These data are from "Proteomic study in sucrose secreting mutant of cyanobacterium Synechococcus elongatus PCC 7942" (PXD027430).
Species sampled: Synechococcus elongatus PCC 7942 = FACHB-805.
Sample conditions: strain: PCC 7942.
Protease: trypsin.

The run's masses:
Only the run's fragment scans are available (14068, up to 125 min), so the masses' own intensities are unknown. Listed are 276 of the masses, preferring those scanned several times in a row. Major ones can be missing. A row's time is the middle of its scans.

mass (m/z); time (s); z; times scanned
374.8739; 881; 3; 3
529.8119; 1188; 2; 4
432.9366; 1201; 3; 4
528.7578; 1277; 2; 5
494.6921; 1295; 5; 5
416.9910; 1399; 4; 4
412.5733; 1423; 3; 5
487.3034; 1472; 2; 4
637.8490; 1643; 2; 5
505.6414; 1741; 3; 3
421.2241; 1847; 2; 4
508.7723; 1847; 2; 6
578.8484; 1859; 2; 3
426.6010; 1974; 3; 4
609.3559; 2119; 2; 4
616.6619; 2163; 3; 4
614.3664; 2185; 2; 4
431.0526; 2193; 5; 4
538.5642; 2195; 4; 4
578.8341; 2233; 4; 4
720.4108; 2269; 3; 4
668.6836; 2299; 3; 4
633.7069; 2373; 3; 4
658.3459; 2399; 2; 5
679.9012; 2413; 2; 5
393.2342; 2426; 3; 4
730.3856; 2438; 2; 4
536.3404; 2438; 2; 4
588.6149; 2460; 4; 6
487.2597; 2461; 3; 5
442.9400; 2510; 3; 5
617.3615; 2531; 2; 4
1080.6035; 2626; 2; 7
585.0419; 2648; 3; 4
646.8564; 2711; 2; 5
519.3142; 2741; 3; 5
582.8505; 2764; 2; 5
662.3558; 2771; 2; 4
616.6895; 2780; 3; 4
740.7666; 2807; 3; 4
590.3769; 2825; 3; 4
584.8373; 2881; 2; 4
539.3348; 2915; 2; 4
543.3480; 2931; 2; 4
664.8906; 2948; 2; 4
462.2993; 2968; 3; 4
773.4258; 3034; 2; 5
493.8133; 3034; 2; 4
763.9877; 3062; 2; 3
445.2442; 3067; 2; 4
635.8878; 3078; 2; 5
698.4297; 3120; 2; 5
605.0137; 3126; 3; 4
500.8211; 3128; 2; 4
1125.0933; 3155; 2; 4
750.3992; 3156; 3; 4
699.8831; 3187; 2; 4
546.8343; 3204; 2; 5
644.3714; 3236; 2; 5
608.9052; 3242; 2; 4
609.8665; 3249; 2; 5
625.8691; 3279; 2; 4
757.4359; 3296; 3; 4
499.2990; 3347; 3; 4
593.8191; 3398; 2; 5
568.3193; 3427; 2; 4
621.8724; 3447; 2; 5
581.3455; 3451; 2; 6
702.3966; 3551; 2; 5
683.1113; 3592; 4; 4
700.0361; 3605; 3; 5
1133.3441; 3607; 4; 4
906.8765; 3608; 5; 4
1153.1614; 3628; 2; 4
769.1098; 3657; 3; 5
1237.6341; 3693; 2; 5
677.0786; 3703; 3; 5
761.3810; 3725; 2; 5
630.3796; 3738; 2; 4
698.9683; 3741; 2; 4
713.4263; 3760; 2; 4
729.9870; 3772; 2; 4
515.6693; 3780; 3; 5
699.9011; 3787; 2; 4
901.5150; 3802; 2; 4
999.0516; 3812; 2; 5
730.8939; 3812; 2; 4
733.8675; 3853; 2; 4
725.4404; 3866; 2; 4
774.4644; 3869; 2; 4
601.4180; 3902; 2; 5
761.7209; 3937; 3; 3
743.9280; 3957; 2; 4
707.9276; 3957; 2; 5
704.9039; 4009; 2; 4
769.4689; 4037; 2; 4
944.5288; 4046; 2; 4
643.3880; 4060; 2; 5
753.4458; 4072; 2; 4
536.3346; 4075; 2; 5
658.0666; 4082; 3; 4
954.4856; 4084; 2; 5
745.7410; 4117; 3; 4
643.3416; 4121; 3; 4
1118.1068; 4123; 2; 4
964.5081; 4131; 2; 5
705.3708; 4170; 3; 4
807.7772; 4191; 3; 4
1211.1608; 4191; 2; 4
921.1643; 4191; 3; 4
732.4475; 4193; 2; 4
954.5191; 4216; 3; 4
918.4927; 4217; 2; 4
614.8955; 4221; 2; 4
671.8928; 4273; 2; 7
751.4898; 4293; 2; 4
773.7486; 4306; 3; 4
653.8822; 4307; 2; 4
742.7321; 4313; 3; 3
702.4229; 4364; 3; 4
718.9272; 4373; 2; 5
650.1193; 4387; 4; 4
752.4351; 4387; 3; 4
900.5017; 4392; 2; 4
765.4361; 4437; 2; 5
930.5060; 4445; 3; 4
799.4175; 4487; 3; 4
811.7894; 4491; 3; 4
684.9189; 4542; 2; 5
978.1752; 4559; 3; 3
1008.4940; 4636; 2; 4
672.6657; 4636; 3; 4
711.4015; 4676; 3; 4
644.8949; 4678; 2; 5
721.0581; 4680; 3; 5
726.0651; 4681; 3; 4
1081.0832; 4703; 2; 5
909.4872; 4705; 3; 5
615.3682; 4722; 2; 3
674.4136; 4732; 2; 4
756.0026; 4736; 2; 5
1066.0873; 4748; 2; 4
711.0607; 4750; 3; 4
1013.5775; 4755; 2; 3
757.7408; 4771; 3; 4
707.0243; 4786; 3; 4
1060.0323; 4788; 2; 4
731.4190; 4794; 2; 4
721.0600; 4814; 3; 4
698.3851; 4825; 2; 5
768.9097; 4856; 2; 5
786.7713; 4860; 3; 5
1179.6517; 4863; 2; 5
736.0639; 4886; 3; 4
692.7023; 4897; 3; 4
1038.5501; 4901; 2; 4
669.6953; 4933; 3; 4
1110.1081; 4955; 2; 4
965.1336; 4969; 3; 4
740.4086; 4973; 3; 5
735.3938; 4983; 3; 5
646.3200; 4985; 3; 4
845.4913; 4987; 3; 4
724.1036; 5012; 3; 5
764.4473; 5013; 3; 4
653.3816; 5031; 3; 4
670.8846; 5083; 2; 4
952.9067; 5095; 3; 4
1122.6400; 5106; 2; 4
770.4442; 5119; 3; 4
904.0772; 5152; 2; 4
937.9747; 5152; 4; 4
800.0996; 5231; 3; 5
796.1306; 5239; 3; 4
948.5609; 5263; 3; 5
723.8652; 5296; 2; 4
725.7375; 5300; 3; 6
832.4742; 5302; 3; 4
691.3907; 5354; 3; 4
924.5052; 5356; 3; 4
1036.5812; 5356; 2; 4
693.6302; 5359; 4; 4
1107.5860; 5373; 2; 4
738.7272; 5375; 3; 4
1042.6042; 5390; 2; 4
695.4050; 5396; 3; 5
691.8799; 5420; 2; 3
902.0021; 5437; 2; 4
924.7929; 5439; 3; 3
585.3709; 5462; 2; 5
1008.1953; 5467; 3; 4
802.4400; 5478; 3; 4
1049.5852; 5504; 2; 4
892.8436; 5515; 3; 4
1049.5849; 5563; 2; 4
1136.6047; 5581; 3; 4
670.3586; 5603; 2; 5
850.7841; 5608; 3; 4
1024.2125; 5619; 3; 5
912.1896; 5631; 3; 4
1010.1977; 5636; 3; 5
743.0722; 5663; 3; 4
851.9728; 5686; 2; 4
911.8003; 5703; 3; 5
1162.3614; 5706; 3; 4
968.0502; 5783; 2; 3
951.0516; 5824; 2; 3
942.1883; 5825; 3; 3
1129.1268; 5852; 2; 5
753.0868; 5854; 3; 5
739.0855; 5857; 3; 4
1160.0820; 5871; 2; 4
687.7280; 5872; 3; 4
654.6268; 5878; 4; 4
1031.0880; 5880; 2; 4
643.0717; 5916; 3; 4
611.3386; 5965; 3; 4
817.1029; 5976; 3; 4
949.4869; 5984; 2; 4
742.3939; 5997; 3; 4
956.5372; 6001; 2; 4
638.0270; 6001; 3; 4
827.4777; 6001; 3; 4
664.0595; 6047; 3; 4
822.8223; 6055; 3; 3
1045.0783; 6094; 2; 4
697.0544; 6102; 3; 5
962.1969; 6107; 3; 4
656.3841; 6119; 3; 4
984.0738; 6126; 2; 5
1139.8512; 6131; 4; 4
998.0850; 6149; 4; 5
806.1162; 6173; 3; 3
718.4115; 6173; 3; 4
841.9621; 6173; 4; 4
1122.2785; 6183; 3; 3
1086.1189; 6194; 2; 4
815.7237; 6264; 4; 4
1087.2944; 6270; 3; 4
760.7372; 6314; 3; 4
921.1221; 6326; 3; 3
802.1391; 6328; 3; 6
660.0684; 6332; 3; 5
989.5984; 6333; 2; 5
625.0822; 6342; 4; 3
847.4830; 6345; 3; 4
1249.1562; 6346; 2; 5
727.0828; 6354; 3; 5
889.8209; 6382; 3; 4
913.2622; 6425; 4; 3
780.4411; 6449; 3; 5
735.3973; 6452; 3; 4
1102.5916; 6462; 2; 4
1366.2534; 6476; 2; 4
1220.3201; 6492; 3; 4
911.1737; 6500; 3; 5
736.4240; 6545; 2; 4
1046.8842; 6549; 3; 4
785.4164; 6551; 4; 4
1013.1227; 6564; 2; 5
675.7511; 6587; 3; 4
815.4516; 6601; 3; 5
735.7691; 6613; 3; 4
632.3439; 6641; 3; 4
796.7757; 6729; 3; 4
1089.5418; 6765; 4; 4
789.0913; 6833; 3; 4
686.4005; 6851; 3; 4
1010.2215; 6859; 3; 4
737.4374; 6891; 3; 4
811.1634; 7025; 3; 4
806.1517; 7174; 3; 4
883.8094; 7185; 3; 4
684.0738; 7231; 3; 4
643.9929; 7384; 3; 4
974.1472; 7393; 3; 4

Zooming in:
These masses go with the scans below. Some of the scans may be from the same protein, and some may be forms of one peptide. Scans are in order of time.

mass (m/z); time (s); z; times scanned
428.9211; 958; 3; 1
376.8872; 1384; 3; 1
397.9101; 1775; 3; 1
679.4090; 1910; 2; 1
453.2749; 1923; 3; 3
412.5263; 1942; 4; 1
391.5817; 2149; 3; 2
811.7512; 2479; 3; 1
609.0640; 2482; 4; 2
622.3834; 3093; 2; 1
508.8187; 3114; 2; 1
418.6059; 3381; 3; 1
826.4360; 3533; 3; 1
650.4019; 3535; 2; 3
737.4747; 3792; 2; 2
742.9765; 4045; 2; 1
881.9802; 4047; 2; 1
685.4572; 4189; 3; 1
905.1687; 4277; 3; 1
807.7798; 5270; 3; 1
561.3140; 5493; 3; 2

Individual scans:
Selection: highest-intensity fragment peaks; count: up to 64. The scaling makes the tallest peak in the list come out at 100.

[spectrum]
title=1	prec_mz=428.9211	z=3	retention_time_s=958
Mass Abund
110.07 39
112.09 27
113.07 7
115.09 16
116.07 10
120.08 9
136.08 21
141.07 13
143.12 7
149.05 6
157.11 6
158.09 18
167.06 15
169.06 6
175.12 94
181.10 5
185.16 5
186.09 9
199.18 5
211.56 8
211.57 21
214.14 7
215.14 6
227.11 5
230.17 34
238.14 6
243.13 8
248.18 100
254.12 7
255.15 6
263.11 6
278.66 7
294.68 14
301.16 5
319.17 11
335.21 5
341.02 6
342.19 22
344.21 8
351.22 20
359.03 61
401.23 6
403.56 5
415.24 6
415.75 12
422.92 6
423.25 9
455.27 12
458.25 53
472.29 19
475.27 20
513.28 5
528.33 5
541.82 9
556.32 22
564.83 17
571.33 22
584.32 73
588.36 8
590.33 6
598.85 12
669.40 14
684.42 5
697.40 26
Annotated peaks: y1 +R 175.12, y4 +GSR 475.27, y4^2+ 238.14, y5 +L 588.36, y5^2+ 294.68, y6^2+ +L 351.22, y7^2+ +E 415.75, y8^2+ +L 472.29, b2 +AN 186.09, b3 +R 342.19, b4 +L 455.27, b5 +E 584.32, b6 +L 697.40, y1-18 157.11, y3-17 401.23, y4-17 458.25, y5-17 571.33, y6-17 684.42, y9-17^2+ 541.82, y10-17^2+ 598.85, b2-17 169.06, a2 158.09, a5 556.32, a6 669.40, p-18^3+ 422.92, p-17^3+ 423.25, int(LE-28) 215.14, int(LE) 243.13, int(GSR) 301.16, int(NRLE) 513.28, R-17 immonium 112.09
Candidates:
#1 ANRLELLGSRR, probability 99%
From: Single-stranded DNA-binding protein (Synpcc7942_0301, Q31RI6)

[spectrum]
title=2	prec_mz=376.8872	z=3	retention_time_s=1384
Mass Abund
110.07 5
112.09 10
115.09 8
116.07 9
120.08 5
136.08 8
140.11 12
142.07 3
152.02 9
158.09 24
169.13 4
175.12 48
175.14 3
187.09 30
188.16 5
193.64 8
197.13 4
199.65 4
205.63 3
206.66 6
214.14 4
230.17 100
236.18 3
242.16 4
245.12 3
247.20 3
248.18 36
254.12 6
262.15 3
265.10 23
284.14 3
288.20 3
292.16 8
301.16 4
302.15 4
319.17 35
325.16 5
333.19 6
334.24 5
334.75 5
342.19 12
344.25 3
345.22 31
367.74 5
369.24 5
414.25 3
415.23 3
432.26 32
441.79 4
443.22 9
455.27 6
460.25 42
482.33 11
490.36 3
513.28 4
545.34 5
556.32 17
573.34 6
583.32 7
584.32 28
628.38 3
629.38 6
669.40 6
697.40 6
Compared with scan 1, the neutral mass is about 156.10 Da lighter. Recurring here: that scan's b3, b4, b5, b6 and y1. Shifted by that mass: scan 1's y4 to 319.17 (y3 here), y5 to 432.26 (y4 here).
Annotated peaks: y1 +R 175.12, y2 +S 262.15, y3 +G 319.17, y4 +L 432.26, y5 +L 545.34, b3 +ANR 342.19, b4 +L 455.27, b5 +E 584.32, b6 +L 697.40, y2-17 245.12, y3-18 301.16, y3-17 302.15, y4-18 414.25, y4-17 415.23, b3-17 325.16, a2 158.09, a5 556.32, a6 669.40, int(NRLE) 513.28, R-17 immonium 112.09
Candidates:
#1 ANRLELLGSR, probability 99%
From: Single-stranded DNA-binding protein (Synpcc7942_0301, Q31RI6)

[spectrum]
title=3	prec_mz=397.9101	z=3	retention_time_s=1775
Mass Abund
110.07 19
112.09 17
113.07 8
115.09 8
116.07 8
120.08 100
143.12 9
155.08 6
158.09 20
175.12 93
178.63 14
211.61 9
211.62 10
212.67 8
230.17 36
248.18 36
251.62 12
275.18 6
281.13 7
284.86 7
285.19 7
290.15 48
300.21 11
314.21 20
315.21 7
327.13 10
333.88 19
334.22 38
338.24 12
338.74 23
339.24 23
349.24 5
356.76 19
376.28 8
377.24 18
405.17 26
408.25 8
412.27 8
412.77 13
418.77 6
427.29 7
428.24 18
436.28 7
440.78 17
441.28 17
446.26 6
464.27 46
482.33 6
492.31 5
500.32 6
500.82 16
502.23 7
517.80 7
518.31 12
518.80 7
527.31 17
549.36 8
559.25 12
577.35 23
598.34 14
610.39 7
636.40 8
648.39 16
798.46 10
Annotated peaks: y1 +R 175.12, y7^2+ 408.25, b1 +[TMT6plex]-F 377.24, b2 +S 464.27, b3 +L 577.35, b4 +A 648.39, y1-17 158.09, y3-17 428.24, y4-17 527.31, y5-17 598.34, y7-17 798.46, b2-18 446.26, a1 349.24, a2 436.28, a3 549.36, R-17 immonium 112.09, F immonium 120.08, cleaved tag 230.17
Candidates:
#1 [TMT6plex]-FSLAVNRR, probability 99%
From: Single-stranded DNA-binding protein (Synpcc7942_0301, Q31RI6)

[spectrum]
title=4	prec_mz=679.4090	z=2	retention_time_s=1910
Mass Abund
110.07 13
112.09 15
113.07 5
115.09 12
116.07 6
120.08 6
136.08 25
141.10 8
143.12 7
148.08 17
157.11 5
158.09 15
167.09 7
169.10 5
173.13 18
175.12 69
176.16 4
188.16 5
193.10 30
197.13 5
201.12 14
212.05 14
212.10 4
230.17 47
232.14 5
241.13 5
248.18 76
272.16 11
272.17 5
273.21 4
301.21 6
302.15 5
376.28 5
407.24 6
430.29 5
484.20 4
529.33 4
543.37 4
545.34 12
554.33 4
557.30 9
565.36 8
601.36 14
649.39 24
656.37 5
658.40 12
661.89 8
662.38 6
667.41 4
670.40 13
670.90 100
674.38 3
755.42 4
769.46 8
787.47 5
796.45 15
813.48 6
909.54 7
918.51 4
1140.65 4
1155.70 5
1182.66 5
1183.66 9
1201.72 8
Against scan 2, this peptide measures about 229.16 Da heavier. Shared peaks include scan 2's y1 and y5. Shifted by that mass: scan 2's b5 to 813.48.
Annotated peaks: y1 +R 175.12, y5 545.34, y6 +E 674.38, y7 +L 787.47, b1 +[TMT6plex]-A 301.21, b5 813.48, b5^2+ 407.24, y1-18 157.11, y1-17 158.09, y3-17 302.15, y6-18 656.37, y7-18 769.46, b3-17 554.33, b4-17 667.41, b5-17 796.45, b6-17 909.54, a1 273.21, p-18^2+ 670.40, p-17^2+ 670.90, R-17 immonium 112.09, cleaved tag 230.17
Candidates:
#1 [TMT6plex]-ANRLELLGSR, probability 99%
From: Single-stranded DNA-binding protein (Synpcc7942_0301, Q31RI6)

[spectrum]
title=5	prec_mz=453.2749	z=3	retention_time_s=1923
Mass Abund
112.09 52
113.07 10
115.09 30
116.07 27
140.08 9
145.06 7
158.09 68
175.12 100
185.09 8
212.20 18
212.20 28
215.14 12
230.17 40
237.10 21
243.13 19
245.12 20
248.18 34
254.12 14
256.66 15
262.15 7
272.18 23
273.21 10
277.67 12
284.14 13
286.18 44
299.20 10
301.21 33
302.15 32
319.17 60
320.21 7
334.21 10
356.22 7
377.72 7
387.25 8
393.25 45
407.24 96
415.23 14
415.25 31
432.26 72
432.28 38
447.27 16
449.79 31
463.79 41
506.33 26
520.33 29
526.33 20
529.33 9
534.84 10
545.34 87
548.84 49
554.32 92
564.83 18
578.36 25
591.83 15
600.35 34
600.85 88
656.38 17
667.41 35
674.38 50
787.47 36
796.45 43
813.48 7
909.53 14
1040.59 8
Same neutral mass as scan 4, in a different charge state and at about the same time. Recurring here: scan 4's b1, b5, b5^2+, y1, y5, y6 and y7.
Annotated peaks: y1 +R 175.12, y2 +S 262.15, y3 +G 319.17, y4 +L 432.26, y5 +L 545.34, y6 +E 674.38, y7 +L 787.47, b1 +[TMT6plex]-A 301.21, b2 +N 415.25, b3^2+ +R 286.18, b5 +LE 813.48, b5^2+ 407.24, b6^2+ +L 463.79, b7^2+ +L 520.33, b8^2+ +G 548.84, y1-17 158.09, y2-17 245.12, y3-17 302.15, y4-17 415.23, y6-18 656.38, y9-17 1040.59, b3-17 554.32, b3-17^2+ 277.67, b4-17 667.41, b4-17^2+ 334.21, b5-17 796.45, b6-17 909.53, a1 273.21, p-18^3+ 447.27, int(GS) 145.06, int(LE-28) 215.14, int(LE) 243.13, int(LEL) 356.22, R-17 immonium 112.09, cleaved tag 230.17
Candidates:
#1 [TMT6plex]-ANRLELLGSR, probability 99%
From: Single-stranded DNA-binding protein (Synpcc7942_0301, Q31RI6)

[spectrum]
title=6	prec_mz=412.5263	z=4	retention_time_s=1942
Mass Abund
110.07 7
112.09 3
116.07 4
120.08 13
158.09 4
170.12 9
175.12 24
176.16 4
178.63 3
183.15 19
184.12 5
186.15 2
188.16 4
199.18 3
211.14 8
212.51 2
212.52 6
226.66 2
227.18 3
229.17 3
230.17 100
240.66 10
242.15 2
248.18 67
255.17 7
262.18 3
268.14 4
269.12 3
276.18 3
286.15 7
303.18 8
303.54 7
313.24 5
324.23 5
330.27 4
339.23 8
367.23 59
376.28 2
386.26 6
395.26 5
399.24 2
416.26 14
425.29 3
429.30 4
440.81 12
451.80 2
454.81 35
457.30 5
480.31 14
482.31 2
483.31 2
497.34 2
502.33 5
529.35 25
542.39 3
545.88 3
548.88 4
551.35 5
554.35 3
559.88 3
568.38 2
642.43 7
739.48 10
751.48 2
Annotated peaks: y1 +R 175.12, y2 +Q 303.18, y3 +I 416.26, y4 +L 529.35, y5 +I 642.43, y6 +P 739.48, y7^2+ +K[TMT6plex] 548.88, b1 +[TMT6plex]-H 367.23, b1^2+ 184.12, b2 +L 480.31, b2^2+ 240.66, b3 +A 551.35, b3^2+ 276.18, b4^2+ +K[TMT6plex] 454.81, b4^3+ 303.54, b6^2+ +PI 559.88, y1-17 158.09, y2-17 286.15, y3-17 399.24, a1 339.23, int(PI-28) 183.15, int(IL-28) 199.18, int(PI) 211.14, int(IL) 227.18, int(IQ) 242.15, int(PIL) 324.23, int(AK[TMT6plex]) 429.30, int(LAK[TMT6plex]) 542.39, H immonium 110.07, R-17 immonium 112.09, cleaved tag 230.17
Candidates:
#1 [TMT6plex]-HLAK[TMT6plex]PILIQR, probability 99%
From: Anti-sigma K factor RskA C-terminal domain-containing protein (Synpcc7942_2005, Q31LN4)

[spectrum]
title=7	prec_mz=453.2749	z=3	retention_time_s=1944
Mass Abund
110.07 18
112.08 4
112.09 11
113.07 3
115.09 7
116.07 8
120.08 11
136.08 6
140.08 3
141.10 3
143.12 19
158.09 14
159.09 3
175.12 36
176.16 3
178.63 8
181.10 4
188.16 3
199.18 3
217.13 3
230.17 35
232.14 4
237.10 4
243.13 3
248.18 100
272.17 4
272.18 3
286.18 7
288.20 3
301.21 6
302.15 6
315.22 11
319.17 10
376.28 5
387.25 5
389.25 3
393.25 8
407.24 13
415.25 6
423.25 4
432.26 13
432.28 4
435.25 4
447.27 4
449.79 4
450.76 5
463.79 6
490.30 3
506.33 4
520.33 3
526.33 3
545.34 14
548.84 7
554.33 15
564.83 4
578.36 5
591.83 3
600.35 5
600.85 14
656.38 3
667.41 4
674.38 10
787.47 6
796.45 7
The same precursor as scan 5 and at about the same time. Shared peaks include that scan's b7^2+, b8^2+, y1, y3, y4, y5, y6 and y7.
Annotated peaks: y1 +R 175.12, y3 +GS 319.17, y4 +L 432.26, y5 +L 545.34, y6 +E 674.38, y7 +L 787.47, b1 +[TMT6plex]-A 301.21, b2 +N 415.25, b3^2+ +R 286.18, b5^2+ +LE 407.24, b6^2+ +L 463.79, b7^2+ +L 520.33, b8^2+ +G 548.84, y1-17 158.09, y3-17 302.15, y6-18 656.38, b3-17 554.33, b4-17 667.41, b5-17 796.45, p-18^3+ 447.27, R-17 immonium 112.09, cleaved tag 230.17
Candidates:
#1 [TMT6plex]-ANRLELLGSR, probability 99%
From: Single-stranded DNA-binding protein (Synpcc7942_0301, Q31RI6)

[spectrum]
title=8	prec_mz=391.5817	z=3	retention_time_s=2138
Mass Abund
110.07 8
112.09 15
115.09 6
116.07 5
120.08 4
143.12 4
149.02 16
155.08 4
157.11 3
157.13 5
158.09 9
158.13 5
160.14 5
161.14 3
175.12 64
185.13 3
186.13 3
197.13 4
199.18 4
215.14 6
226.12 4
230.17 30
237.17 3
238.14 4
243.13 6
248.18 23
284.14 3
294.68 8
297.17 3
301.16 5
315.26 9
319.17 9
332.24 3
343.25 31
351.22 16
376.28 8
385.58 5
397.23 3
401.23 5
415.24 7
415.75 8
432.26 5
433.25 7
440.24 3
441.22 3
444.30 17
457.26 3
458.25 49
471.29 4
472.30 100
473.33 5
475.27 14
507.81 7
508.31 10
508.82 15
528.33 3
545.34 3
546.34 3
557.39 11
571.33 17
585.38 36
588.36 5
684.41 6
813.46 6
Relative to scan 1, this peptide measures about 112.02 Da lighter. The peaks in common include that scan's y1, y4, y4^2+, y5, y5^2+, y6^2+ and y7^2+. Moved by the same mass: scan 1's b4 to 343.25 (b1 here), b5 to 472.30 (b2 here), b6 to 585.38 (b3 here).
Annotated peaks: y1 +R 175.12, y4 +GSR 475.27, y4^2+ 238.14, y5 +L 588.36, y5^2+ 294.68, y6^2+ +L 351.22, y7^2+ +E 415.75, b1 +[TMT6plex]-L 343.25, b2 +E 472.30, b3 +L 585.38, y1-18 157.11, y1-17 158.09, y3-17 401.23, y4-18 457.26, y4-17 458.25, y5-17 571.33, y6-17 684.41, y7-17 813.46, a1 315.26, a2 444.30, a3 557.39, p-18^3+ 385.58, int(EL-28) 215.14, int(EL) 243.13, int(GSR) 301.16, R-17 immonium 112.09, cleaved tag 230.17
Candidates:
#1 [TMT6plex]-LELLGSRR, probability 99%
From: Single-stranded DNA-binding protein (Synpcc7942_0301, Q31RI6)

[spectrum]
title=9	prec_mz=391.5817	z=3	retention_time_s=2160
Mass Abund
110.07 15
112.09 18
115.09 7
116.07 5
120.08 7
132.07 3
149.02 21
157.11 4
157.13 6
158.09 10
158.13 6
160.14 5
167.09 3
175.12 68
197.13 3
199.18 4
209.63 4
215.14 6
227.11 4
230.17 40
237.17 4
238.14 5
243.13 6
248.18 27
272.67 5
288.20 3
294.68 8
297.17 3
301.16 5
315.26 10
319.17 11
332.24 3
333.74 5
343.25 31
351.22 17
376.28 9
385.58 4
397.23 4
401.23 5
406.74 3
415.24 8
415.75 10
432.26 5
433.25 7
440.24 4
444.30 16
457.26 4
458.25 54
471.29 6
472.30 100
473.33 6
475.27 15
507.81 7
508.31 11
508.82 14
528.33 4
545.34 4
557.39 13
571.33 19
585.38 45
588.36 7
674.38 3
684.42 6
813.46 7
The same precursor as scan 8 and at about the same time. The peaks in common include that scan's b3, y1, y4, y4^2+, y5, y5^2+, y6^2+ and y7^2+.
Annotated peaks: y1 +R 175.12, y3^2+ +SR 209.63, y4 +G 475.27, y4^2+ 238.14, y5 +L 588.36, y5^2+ 294.68, y6^2+ +L 351.22, y7^2+ +E 415.75, b1 +[TMT6plex]-L 343.25, b2 +E 472.30, b3 +L 585.38, y1-18 157.11, y1-17 158.09, y3-17 401.23, y4-18 457.26, y4-17 458.25, y5-17 571.33, y6-17 684.42, y7-17 813.46, y7-18^2+ 406.74, a1 315.26, a2 444.30, a3 557.39, p-18^3+ 385.58, int(EL-28) 215.14, int(EL) 243.13, int(GSR) 301.16, R-17 immonium 112.09, cleaved tag 230.17
Candidates:
#1 [TMT6plex]-LELLGSRR, probability 99%
From: Single-stranded DNA-binding protein (Synpcc7942_0301, Q31RI6)

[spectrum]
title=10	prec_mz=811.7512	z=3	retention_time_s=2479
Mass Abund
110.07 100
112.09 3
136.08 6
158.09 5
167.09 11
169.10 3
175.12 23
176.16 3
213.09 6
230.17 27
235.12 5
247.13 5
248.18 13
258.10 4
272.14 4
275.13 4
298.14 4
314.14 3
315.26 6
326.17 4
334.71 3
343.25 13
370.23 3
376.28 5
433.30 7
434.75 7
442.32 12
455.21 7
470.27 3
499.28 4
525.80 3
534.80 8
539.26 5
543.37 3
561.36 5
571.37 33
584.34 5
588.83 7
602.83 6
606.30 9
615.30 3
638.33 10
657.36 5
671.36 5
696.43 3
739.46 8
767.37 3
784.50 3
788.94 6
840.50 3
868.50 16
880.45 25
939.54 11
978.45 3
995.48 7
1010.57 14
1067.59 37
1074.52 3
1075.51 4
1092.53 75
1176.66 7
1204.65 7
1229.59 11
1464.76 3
Annotated peaks: y1 +R 175.12, y4 +SYN 539.26, y5 +V 638.33, y6 +E 767.37, y7 +L 880.45, y8 +D 995.48, y9 +P 1092.53, y10 +H 1229.59, y10^2+ 615.30, b1 +[TMT6plex]-L 343.25, b2 +V 442.32, b3 +E 571.37, b5 +PA 739.46, b6 +E 868.50, b7 +A 939.54, b8 +A 1010.57, b9 +G 1067.59, b10 +H 1204.65, b10^2+ 602.83, b11^2+ +H 671.36, y1-17 158.09, y2-17 272.14, y8-17 978.45, y9-18 1074.52, y9-17 1075.51, y10-18^2+ 606.30, a1 315.26, a3 543.37, a6 840.50, a10 1176.66, int(PA) 169.10, int(PD) 213.09, int(HP) 235.12, int(HH-28) 247.13, int(HH) 275.13, int(EPA) 298.14, int(VEP) 326.17, int(PDLE) 455.21, H immonium 110.07, R-17 immonium 112.09, Y immonium 136.08, cleaved tag 230.17
Candidates:
#1 [TMT6plex]-LVEPAEAAGHHPDLEVSYNR, probability 99%
From: 4a-hydroxytetrahydrobiopterin dehydratase (Synpcc7942_1636, Q31MQ3)

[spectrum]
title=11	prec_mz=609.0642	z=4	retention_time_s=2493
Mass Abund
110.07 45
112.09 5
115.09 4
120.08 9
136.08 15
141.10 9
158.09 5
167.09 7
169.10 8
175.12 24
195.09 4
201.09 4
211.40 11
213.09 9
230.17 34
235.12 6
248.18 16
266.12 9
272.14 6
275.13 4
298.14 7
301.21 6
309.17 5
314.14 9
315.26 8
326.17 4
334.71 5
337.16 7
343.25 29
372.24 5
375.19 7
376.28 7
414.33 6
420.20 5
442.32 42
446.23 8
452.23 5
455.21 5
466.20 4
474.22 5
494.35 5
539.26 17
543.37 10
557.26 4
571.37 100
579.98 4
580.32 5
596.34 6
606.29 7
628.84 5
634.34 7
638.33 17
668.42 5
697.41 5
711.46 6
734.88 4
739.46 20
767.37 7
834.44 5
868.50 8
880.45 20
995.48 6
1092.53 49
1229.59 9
The same neutral mass as scan 10, in a different charge state and at about the same time. Recurring here: that scan's y1, y4, y5, y6, y7, y8, y9 and y10.
Annotated peaks: y1 +R 175.12, y3 +YN 452.23, y4 +S 539.26, y5 +V 638.33, y6 +E 767.37, y7 +L 880.45, y8 +D 995.48, y9 +P 1092.53, y10 +H 1229.59, b1 +[TMT6plex]-L 343.25, b2 +V 442.32, b3 +E 571.37, b4 +P 668.42, b5 +A 739.46, b6 +E 868.50, y1-17 158.09, y2-17 272.14, y10-18^2+ 606.29, a1 315.26, a2 414.33, a3 543.37, a5 711.46, int(PA-28) 141.10, int(GH-28) 167.09, int(PA) 169.10, int(GH) 195.09, int(AE) 201.09, int(PD) 213.09, int(HP) 235.12, int(AGH) 266.12, int(HH) 275.13, int(EPA) 298.14, int(VEP) 326.17, int(AAGH) 337.16, int(PDLE) 455.21, H immonium 110.07, R-17 immonium 112.09, Y immonium 136.08, cleaved tag 230.17
Candidates:
#1 [TMT6plex]-LVEPAEAAGHHPDLEVSYNR, probability 99%
From: 4a-hydroxytetrahydrobiopterin dehydratase (Synpcc7942_1636, Q31MQ3)

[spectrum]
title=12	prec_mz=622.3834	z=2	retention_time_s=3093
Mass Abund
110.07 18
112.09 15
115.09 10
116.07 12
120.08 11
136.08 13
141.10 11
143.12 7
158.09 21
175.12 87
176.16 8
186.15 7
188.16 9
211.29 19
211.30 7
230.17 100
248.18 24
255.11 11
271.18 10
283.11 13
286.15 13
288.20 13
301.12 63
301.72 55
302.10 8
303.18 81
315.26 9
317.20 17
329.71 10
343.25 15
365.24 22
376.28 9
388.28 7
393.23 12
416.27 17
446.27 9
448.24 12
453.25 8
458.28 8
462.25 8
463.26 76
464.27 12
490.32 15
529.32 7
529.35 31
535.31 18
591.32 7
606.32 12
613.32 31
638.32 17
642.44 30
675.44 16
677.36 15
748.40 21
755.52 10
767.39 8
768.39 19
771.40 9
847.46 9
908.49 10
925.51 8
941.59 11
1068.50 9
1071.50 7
Annotated peaks: y1 +R 175.12, y2 +Q 303.18, b1 +[TMT6plex]-S 317.20, b2 +V 416.27, b3 +L 529.35, b4 +L 642.44, b5 +I 755.52, b7 +AD 941.59, y1-17 158.09, y2-17 286.15, a2 388.28, R-17 immonium 112.09, cleaved tag 230.17
Candidates:
#1 [TMT6plex]-SVLLIADQR, probability 99%
From: TPM domain-containing protein (Synpcc7942_1090, Q31P99)

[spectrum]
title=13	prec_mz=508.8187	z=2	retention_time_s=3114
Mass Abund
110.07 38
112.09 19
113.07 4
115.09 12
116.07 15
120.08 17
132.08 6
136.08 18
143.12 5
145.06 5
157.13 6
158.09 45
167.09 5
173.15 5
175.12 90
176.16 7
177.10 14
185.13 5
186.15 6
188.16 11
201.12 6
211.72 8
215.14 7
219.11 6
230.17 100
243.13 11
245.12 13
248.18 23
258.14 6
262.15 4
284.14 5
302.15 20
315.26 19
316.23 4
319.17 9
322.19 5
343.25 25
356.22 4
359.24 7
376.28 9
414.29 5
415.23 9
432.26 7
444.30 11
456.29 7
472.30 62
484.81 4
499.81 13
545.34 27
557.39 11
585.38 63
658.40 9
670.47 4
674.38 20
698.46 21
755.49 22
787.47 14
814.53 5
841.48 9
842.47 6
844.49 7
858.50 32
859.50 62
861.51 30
Relative to scan 2, this peptide measures about 112.02 Da lighter. Shared peaks include scan 2's y1, y2, y3, y4 and y5. Shifted by that mass: that scan's b4 to 343.25 (b1 here), b5 to 472.30 (b2 here), b6 to 585.38 (b3 here).
Annotated peaks: y1 +R 175.12, y2 +S 262.15, y3 +G 319.17, y4 +L 432.26, y5 +L 545.34, y6 +E 674.38, b1 +[TMT6plex]-L 343.25, b2 +E 472.30, b3 +L 585.38, b4 +L 698.46, b5 +G 755.49, y1-17 158.09, y2-17 245.12, y3-17 302.15, y4-17 415.23, a1 315.26, a2 444.30, a3 557.39, a4 670.47, p-18^2+ 499.81, int(GS) 145.06, int(EL-28) 215.14, int(EL) 243.13, int(LGS) 258.14, int(ELL) 356.22, R-17 immonium 112.09, cleaved tag 230.17
Candidates:
#1 [TMT6plex]-LELLGSR, probability 99%
From: Single-stranded DNA-binding protein (Synpcc7942_0301, Q31RI6)

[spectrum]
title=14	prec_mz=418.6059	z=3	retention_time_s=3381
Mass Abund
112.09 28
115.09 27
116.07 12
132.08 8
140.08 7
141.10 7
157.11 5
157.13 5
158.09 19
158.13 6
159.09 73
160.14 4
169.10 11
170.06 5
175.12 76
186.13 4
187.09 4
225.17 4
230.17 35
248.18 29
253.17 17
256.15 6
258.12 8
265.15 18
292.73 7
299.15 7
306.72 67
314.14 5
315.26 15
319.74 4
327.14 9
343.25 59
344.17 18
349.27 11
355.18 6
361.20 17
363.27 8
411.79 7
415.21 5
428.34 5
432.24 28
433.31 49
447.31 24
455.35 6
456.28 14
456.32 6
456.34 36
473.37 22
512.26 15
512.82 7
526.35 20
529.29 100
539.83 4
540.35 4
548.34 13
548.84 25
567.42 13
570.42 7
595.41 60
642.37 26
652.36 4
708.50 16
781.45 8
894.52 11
Annotated peaks: y1 +R 175.12, y2 +W 361.20, y3 +A 432.24, y4 +P 529.29, y4^2+ 265.15, y5 +L 642.37, y7^2+ +LR 456.28, b1 +[TMT6plex]-L 343.25, b2 +L 456.34, b3^2+ +R 306.72, b4^2+ +L 363.27, b5^2+ +P 411.79, b6^2+ +A 447.31, b7^2+ +W 540.35, y1-18 157.11, y1-17 158.09, y2-17 344.17, y3-17 415.21, y4-17 512.26, y6-17 781.45, y7-17 894.52, b3-17 595.41, b4-17 708.50, a1 315.26, a2 428.34, int(PA-28) 141.10, int(PA) 169.10, int(AW) 258.12, int(PAW) 355.18, R-17 immonium 112.09, W immonium 159.09, cleaved tag 230.17
Candidates:
#1 [TMT6plex]-LLRLPAWR, probability 99%
From: 4a-hydroxytetrahydrobiopterin dehydratase (Synpcc7942_1636, Q31MQ3)

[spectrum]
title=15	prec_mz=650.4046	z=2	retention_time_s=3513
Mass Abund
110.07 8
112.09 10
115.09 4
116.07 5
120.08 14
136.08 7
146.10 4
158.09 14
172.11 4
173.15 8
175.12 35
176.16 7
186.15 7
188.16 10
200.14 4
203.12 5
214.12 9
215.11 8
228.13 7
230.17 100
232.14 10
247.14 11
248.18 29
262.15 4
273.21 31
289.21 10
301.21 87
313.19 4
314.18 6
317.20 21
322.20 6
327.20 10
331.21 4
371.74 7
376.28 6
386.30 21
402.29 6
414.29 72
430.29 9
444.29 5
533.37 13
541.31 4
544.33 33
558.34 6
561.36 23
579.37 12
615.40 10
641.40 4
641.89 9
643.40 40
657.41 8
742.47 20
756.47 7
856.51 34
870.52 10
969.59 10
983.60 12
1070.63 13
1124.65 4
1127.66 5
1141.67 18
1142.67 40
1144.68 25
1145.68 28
Annotated peaks: y1 +R 175.12, y2 +G 232.14, y3 +V 331.21, y4 +L 444.29, y5 +N 558.34, y6 +V 657.41, y7 +V 756.47, y8 +N 870.52, y9 +L 983.60, b1 +[TMT6plex]-S 317.20, b2 +L 430.29, b3 +N 544.33, b4 +V 643.40, b5 +V 742.47, b6 +N 856.51, b7 +L 969.59, y1-17 158.09, y2-17 215.11, y3-17 314.18, y5-17 541.31, a1 289.21, a2 402.29, a4 615.40, p-18^2+ 641.40, p-17^2+ 641.89, int(NVV) 313.19, int(LNV) 327.20, R-17 immonium 112.09, cleaved tag 230.17
Candidates:
#1 [TMT6plex]-SLNVVNLVGR, probability 90%
From: Single-stranded DNA-binding protein (Synpcc7942_0301, Q31RI6)

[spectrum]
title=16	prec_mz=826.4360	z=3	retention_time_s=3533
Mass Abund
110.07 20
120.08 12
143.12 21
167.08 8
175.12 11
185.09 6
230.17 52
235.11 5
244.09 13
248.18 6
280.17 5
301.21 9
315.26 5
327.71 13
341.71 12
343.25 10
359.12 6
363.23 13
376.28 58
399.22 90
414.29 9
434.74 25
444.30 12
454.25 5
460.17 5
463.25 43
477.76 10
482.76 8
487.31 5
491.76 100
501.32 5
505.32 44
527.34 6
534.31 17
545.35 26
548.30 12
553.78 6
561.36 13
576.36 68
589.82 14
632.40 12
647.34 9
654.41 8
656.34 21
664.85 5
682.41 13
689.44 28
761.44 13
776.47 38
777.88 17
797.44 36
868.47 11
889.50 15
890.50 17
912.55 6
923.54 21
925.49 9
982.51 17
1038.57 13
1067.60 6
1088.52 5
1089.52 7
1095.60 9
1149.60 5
Annotated peaks: y1 +K[TMT6plex] 376.28, y2 +E 505.32, y3 +A 576.36, y4 +L 689.44, y5 +S 776.47, y6 +F 923.54, y7 +D 1038.57, b1 +[TMT6plex]-L 343.25, b2 +T 444.30, b3 +T 545.35, b4 +H 682.41, b4^2+ 341.71, b5 +D 797.44, b5^2+ 399.22, b6 +A 868.47, b6^2+ 434.74, b7 +G 925.49, b7^2+ 463.25, b8 +G 982.51, b8^2+ 491.76, b9 +L 1095.60, b9^2+ 548.30, b11^2+ +TD 656.34, b13^2+ +QD 777.88, y2-18 487.31, y3-17^2+ 280.17, y8-17 1149.60, b3-18 527.34, b7-18^2+ 454.25, b8-18^2+ 482.76, b10-18^2+ 589.82, b11-18^2+ 647.34, a1 315.26, a4 654.41, a9 1067.60, int(FS) 235.11, int(DQ) 244.09, int(DQD) 359.12, int(TDQD) 460.17, H immonium 110.07, F immonium 120.08, cleaved tag 230.17
Candidates:
#1 [TMT6plex]-LTTHDAGGLTDQDFSLAEK[TMT6plex], probability 99%
From: 4a-hydroxytetrahydrobiopterin dehydratase (Synpcc7942_1636, Q31MQ3)
Likely co-fragmented peptide: [TMT6plex]-ALFAEQPSLIAPGGNAYTNRR [z=3] - y1 175.12, b2 414.29, b3 561.36, b4 632.40, b5 761.44, b6 889.50

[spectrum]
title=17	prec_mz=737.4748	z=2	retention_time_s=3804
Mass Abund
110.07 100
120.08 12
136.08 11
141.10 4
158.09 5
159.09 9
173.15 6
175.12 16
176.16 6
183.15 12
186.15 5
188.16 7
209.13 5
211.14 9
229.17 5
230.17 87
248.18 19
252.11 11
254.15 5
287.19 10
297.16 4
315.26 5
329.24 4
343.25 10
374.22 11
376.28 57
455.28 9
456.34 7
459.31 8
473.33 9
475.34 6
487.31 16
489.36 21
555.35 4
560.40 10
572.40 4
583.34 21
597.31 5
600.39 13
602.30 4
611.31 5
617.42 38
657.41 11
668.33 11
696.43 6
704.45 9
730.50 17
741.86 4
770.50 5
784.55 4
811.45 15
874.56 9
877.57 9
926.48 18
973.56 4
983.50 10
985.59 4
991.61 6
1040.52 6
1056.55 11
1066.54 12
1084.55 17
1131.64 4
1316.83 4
Annotated peaks: y1 +K[TMT6plex] 376.28, y2 +L 489.36, y3 +A 560.40, y4 +G 617.42, y5 +S 704.45, y7 +GI 874.56, b1 +[TMT6plex]-G 287.19, b2 +S 374.22, b3 +L 487.31, b4 +I 600.39, b5 +G 657.41, b6 +I 770.50, b9 +SGA 985.59, a3 459.31, a4 572.40, cleaved tag 230.17
Candidates:
#1 [TMT6plex]-GSLIGISGALK[TMT6plex], probability 99%
From: Single-stranded DNA-binding protein (Synpcc7942_0301, Q31RI6)

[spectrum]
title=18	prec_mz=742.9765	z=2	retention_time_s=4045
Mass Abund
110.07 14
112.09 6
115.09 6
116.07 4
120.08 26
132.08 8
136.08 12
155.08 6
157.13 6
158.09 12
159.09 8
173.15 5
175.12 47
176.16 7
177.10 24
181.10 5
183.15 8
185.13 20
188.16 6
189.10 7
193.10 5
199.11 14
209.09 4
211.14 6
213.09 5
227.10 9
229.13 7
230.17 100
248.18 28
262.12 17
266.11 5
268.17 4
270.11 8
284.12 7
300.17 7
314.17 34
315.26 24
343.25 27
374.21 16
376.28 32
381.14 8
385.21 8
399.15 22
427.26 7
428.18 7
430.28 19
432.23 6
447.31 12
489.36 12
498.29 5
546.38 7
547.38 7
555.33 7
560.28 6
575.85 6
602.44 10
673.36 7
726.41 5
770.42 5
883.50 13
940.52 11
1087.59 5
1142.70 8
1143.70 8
Annotated peaks: y1 +K[TMT6plex] 376.28, y2 +L 489.36, y3 +L 602.44, y8 1142.70, b1 +[TMT6plex]-L 343.25, b3 +PD 555.33, b5 +SQ 770.42, b6 +I 883.50, a1 315.26, cleaved tag 230.17, y8 M+1 1143.70
Candidates:
#1 [TMT6plex]-LPDSQILLK[TMT6plex], probability 99%
From: Transposase (Synpcc7942_0395, Q31R92)

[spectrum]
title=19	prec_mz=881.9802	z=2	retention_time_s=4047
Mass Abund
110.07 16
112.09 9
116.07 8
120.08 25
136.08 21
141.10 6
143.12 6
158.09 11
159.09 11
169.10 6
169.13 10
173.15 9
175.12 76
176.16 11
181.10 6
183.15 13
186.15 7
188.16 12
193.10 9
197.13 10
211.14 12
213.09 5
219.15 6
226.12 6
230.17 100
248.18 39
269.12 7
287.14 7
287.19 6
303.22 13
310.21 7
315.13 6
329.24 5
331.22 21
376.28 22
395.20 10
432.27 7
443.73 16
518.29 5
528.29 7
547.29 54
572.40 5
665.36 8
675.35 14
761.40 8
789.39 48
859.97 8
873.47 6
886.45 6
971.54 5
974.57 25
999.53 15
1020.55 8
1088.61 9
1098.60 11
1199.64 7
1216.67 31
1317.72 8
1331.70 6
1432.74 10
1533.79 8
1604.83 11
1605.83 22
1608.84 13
Annotated peaks: y1 +R 175.12, y4 +TLE 518.29, y5 +F 665.36, y8 +PLV 974.57, y9 +N 1088.61, y10 +Q 1216.67, y11 +D 1331.70, y12 +T 1432.74, b1 +[TMT6plex]-T 331.22, b2 +T 432.27, b3 +D 547.29, b4 +Q 675.35, b5 +N 789.39, b6 +P 886.45, b7 +L 999.53, b8 +V 1098.60, y1-17 158.09, y2-17 287.14, y10-17 1199.64, a1 303.22, a5 761.40, a7 971.54, p-17^2+ 873.47, int(PL-28) 183.15, int(PL) 211.14, int(PLV) 310.21, R-17 immonium 112.09, F immonium 120.08, cleaved tag 230.17
Candidates:
#1 [TMT6plex]-TTDQNPLVFTLER, probability 99%
From: Anti-sigma K factor RskA C-terminal domain-containing protein (Synpcc7942_2005, Q31LN4)

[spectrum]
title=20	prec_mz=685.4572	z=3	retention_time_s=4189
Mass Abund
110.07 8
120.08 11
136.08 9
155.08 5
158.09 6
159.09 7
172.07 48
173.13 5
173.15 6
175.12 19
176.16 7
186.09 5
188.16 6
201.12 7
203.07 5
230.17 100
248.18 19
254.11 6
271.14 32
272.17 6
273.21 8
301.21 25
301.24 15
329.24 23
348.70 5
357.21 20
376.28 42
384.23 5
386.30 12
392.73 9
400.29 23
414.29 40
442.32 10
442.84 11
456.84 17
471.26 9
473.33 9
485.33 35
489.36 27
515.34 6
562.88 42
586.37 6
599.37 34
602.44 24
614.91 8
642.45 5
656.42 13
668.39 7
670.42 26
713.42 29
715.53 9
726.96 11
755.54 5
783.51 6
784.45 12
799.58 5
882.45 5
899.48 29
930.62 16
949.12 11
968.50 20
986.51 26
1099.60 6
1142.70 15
Relative to scan 18, the neutral mass is about 569.41 Da heavier. The peaks in common include scan 18's y1, y2, y3 and y8.
Annotated peaks: y1 +K[TMT6plex] 376.28, y2 +L 489.36, y3 +L 602.44, y4 +I 715.53, y6 +SQ 930.62, y8 +PD 1142.70, b1 +[TMT6plex]-V 329.24, b2 +I 442.32, b3 +K[TMT6plex] 799.58, b3^2+ 400.29, b4^2+ +L 456.84, b6^2+ +PD 562.88, b8^2+ +SQ 670.42, b9^2+ +I 726.96, b10^2+ +L 783.51, a1 301.24, cleaved tag 230.17
Candidates:
#1 [TMT6plex]-VIK[TMT6plex]LPDSQILLK[TMT6plex], probability 99%
From: Transposase (Synpcc7942_0395, Q31R92)

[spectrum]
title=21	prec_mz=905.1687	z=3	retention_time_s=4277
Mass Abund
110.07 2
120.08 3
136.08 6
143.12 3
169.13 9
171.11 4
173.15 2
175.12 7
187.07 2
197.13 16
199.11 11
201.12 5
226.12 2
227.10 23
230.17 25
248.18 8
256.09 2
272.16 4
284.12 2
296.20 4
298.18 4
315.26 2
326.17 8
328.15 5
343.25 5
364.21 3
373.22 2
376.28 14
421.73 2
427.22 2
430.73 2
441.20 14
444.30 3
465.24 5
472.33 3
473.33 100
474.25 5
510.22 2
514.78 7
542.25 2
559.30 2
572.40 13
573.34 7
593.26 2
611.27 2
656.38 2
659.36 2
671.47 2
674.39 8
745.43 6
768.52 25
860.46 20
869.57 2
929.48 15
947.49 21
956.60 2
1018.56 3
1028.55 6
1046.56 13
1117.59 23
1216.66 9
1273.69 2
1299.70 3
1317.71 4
Annotated peaks: y1 +K[TMT6plex] 376.28, y2 +P 473.33, y3 +V 572.40, y4 +V 671.47, y5 +P 768.52, y6 +T 869.57, y7 +S 956.60, b1 +[TMT6plex]-L 343.25, b2 +T 444.30, b3 +E 573.34, b4 +T 674.39, b5 +A 745.43, b6 +D 860.46, b7 +S 947.49, b8 +V 1046.56, b9 +A 1117.59, b10 +V 1216.66, b11 +T 1317.71, b4-18 656.38, b7-18 929.48, b8-18 1028.55, b11-18 1299.70, a1 315.26, a8 1018.56, int(VA-28) 143.12, int(PV-28) 169.13, int(VA) 171.11, int(AD) 187.07, int(PV) 197.13, int(TP) 199.11, int(VT) 201.12, int(PE) 227.10, int(AVT) 272.16, int(PVV) 296.20, int(VTP) 298.18, int(PEV) 326.17, int(TPE) 328.15, int(VTPE) 427.22, int(PEVD) 441.20, cleaved tag 230.17
Candidates:
#1 [TMT6plex]-LTETADSVAVTPEVDSTPVVPK[TMT6plex], probability 99%
From: Transposase (Synpcc7942_0395, Q31R92)

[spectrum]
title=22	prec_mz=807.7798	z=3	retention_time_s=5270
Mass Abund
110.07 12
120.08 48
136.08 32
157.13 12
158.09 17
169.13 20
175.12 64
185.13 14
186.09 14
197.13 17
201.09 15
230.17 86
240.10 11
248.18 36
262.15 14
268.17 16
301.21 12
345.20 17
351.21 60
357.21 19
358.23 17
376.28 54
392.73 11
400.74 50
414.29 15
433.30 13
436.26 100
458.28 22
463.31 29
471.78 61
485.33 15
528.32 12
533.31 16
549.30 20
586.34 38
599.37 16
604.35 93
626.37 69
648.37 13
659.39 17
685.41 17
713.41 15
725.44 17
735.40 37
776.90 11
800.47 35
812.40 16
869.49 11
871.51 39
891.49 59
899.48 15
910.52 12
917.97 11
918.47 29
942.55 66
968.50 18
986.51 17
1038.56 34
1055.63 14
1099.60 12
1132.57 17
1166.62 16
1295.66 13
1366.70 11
Annotated peaks: y1 +R 175.12, y2 +S 262.15, y5 +STV 549.30, y6 +V 648.37, y7 +S 735.40, y9 +GV 891.49, y10 +F 1038.56, y11 +Q 1166.62, y12 +E 1295.66, y13 +A 1366.70, b3 +[TMT6plex]-TTT 533.31, b4 +A 604.35, b6 +PV 800.47, b7 +A 871.51, b8 +A 942.55, b9 +L 1055.63, y1-17 158.09, b4-18 586.34, int(APV) 268.17, F immonium 120.08, cleaved tag 230.17
Candidates:
#1 [TMT6plex]-TTTAPVAALAEQFGVSVSTVSR, probability 99%
From: Transposase (Synpcc7942_0395, Q31R92)

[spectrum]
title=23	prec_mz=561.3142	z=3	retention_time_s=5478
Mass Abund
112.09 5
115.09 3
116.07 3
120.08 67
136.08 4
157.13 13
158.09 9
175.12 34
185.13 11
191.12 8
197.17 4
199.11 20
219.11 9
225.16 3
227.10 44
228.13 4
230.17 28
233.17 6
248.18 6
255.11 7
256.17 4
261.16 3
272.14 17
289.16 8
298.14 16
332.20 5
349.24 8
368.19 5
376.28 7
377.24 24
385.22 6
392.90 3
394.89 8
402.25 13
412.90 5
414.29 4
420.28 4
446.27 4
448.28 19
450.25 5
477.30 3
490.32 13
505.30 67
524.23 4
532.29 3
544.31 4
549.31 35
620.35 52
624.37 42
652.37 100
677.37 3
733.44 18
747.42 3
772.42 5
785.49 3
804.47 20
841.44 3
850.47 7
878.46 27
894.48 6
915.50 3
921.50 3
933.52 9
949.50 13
Annotated peaks: y1 +R 175.12, y2 +N 289.16, y3 +L 402.25, y4 +F 549.31, y5 +A 620.35, y6 +I 733.44, y7 +A 804.47, y8 +E 933.52, b1 +[TMT6plex]-F 377.24, b2 +A 448.28, b3 +G 505.30, b4 +F 652.37, b6 +PE 878.46, b7 +A 949.50, y1-17 158.09, y2-17 272.14, y3-17 385.22, y4-17 532.29, y8-18 915.50, a1 349.24, a2 420.28, a3 477.30, a4 624.37, a6 850.47, a7 921.50, int(AI-28) 157.13, int(AI) 185.13, int(AF-28) 191.12, int(PE-28) 199.11, int(AF) 219.11, int(PE) 227.10, int(LN) 228.13, int(FL-28) 233.17, int(AIA) 256.17, int(FL) 261.16, int(PEA) 298.14, int(IAF) 332.20, R-17 immonium 112.09, F immonium 120.08, cleaved tag 230.17
Candidates:
#1 [TMT6plex]-FAGFPEAIAFLNR, probability 99%
From: 4a-hydroxytetrahydrobiopterin dehydratase (Synpcc7942_1636, Q31MQ3)

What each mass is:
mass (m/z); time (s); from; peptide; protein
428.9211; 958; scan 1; ANRLELLGSRR; Single-stranded DNA-binding protein (Q31RI6)
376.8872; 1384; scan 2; ANRLELLGSR; Single-stranded DNA-binding protein (Q31RI6)
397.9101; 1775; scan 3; [TMT6plex]-FSLAVNRR; Single-stranded DNA-binding protein (Q31RI6)
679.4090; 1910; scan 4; [TMT6plex]-ANRLELLGSR; Single-stranded DNA-binding protein (Q31RI6)
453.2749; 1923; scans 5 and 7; [TMT6plex]-ANRLELLGSR; Single-stranded DNA-binding protein (Q31RI6)
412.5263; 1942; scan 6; [TMT6plex]-HLAK[TMT6plex]PILIQR; Anti-sigma K factor RskA C-terminal domain-containing protein (Q31LN4)
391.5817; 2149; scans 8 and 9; [TMT6plex]-LELLGSRR; Single-stranded DNA-binding protein (Q31RI6)
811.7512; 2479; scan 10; [TMT6plex]-LVEPAEAAGHHPDLEVSYNR; 4a-hydroxytetrahydrobiopterin dehydratase (Q31MQ3)
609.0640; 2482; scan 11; [TMT6plex]-LVEPAEAAGHHPDLEVSYNR; 4a-hydroxytetrahydrobiopterin dehydratase (Q31MQ3)
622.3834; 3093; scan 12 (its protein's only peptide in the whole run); [TMT6plex]-SVLLIADQR; TPM domain-containing protein (Q31P99) (rests on one peptide)
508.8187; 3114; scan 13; [TMT6plex]-LELLGSR; Single-stranded DNA-binding protein (Q31RI6)
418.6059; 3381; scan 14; [TMT6plex]-LLRLPAWR; 4a-hydroxytetrahydrobiopterin dehydratase (Q31MQ3)
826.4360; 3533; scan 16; [TMT6plex]-LTTHDAGGLTDQDFSLAEK[TMT6plex]; 4a-hydroxytetrahydrobiopterin dehydratase (Q31MQ3)
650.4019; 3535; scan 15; [TMT6plex]-SLNVVNLVGR; Single-stranded DNA-binding protein (Q31RI6)
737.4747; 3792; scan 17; [TMT6plex]-GSLIGISGALK[TMT6plex]; Single-stranded DNA-binding protein (Q31RI6)
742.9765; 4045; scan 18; [TMT6plex]-LPDSQILLK[TMT6plex]; Transposase (Q31R92)
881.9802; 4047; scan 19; [TMT6plex]-TTDQNPLVFTLER; Anti-sigma K factor RskA C-terminal domain-containing protein (Q31LN4)
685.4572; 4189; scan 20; [TMT6plex]-VIK[TMT6plex]LPDSQILLK[TMT6plex]; Transposase (Q31R92)
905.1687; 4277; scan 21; [TMT6plex]-LTETADSVAVTPEVDSTPVVPK[TMT6plex]; Transposase (Q31R92)
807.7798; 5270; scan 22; [TMT6plex]-TTTAPVAALAEQFGVSVSTVSR; Transposase (Q31R92)
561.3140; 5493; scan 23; [TMT6plex]-FAGFPEAIAFLNR; 4a-hydroxytetrahydrobiopterin dehydratase (Q31MQ3)

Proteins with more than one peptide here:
- Scans 1, 2, 3, 4, 5, 7, 8, 9, 13, 15 and 17: 7 peptides of Single-stranded DNA-binding protein (Synpcc7942_0301, Q31RI6). These scans cover residues 2-11, 30-37, 65-75 and 94-104 of its 120 residues.
- Scans 6 and 19: 2 peptides of Anti-sigma K factor RskA C-terminal domain-containing protein (Synpcc7942_2005, Q31LN4). These scans cover residues 148-160 and 263-272 of its 273 residues.
- Scans 10, 11, 14, 16 and 23: 4 peptides of 4a-hydroxytetrahydrobiopterin dehydratase (Synpcc7942_1636, Q31MQ3). These scans cover residues 57-64, 76-108 and 113-131 of its 135 residues.
- Scans 18, 20, 21 and 22: 4 peptides of Transposase (Synpcc7942_0395, Q31R92). These scans cover residues 20-41, 62-83 and 339-350 of its 374 residues.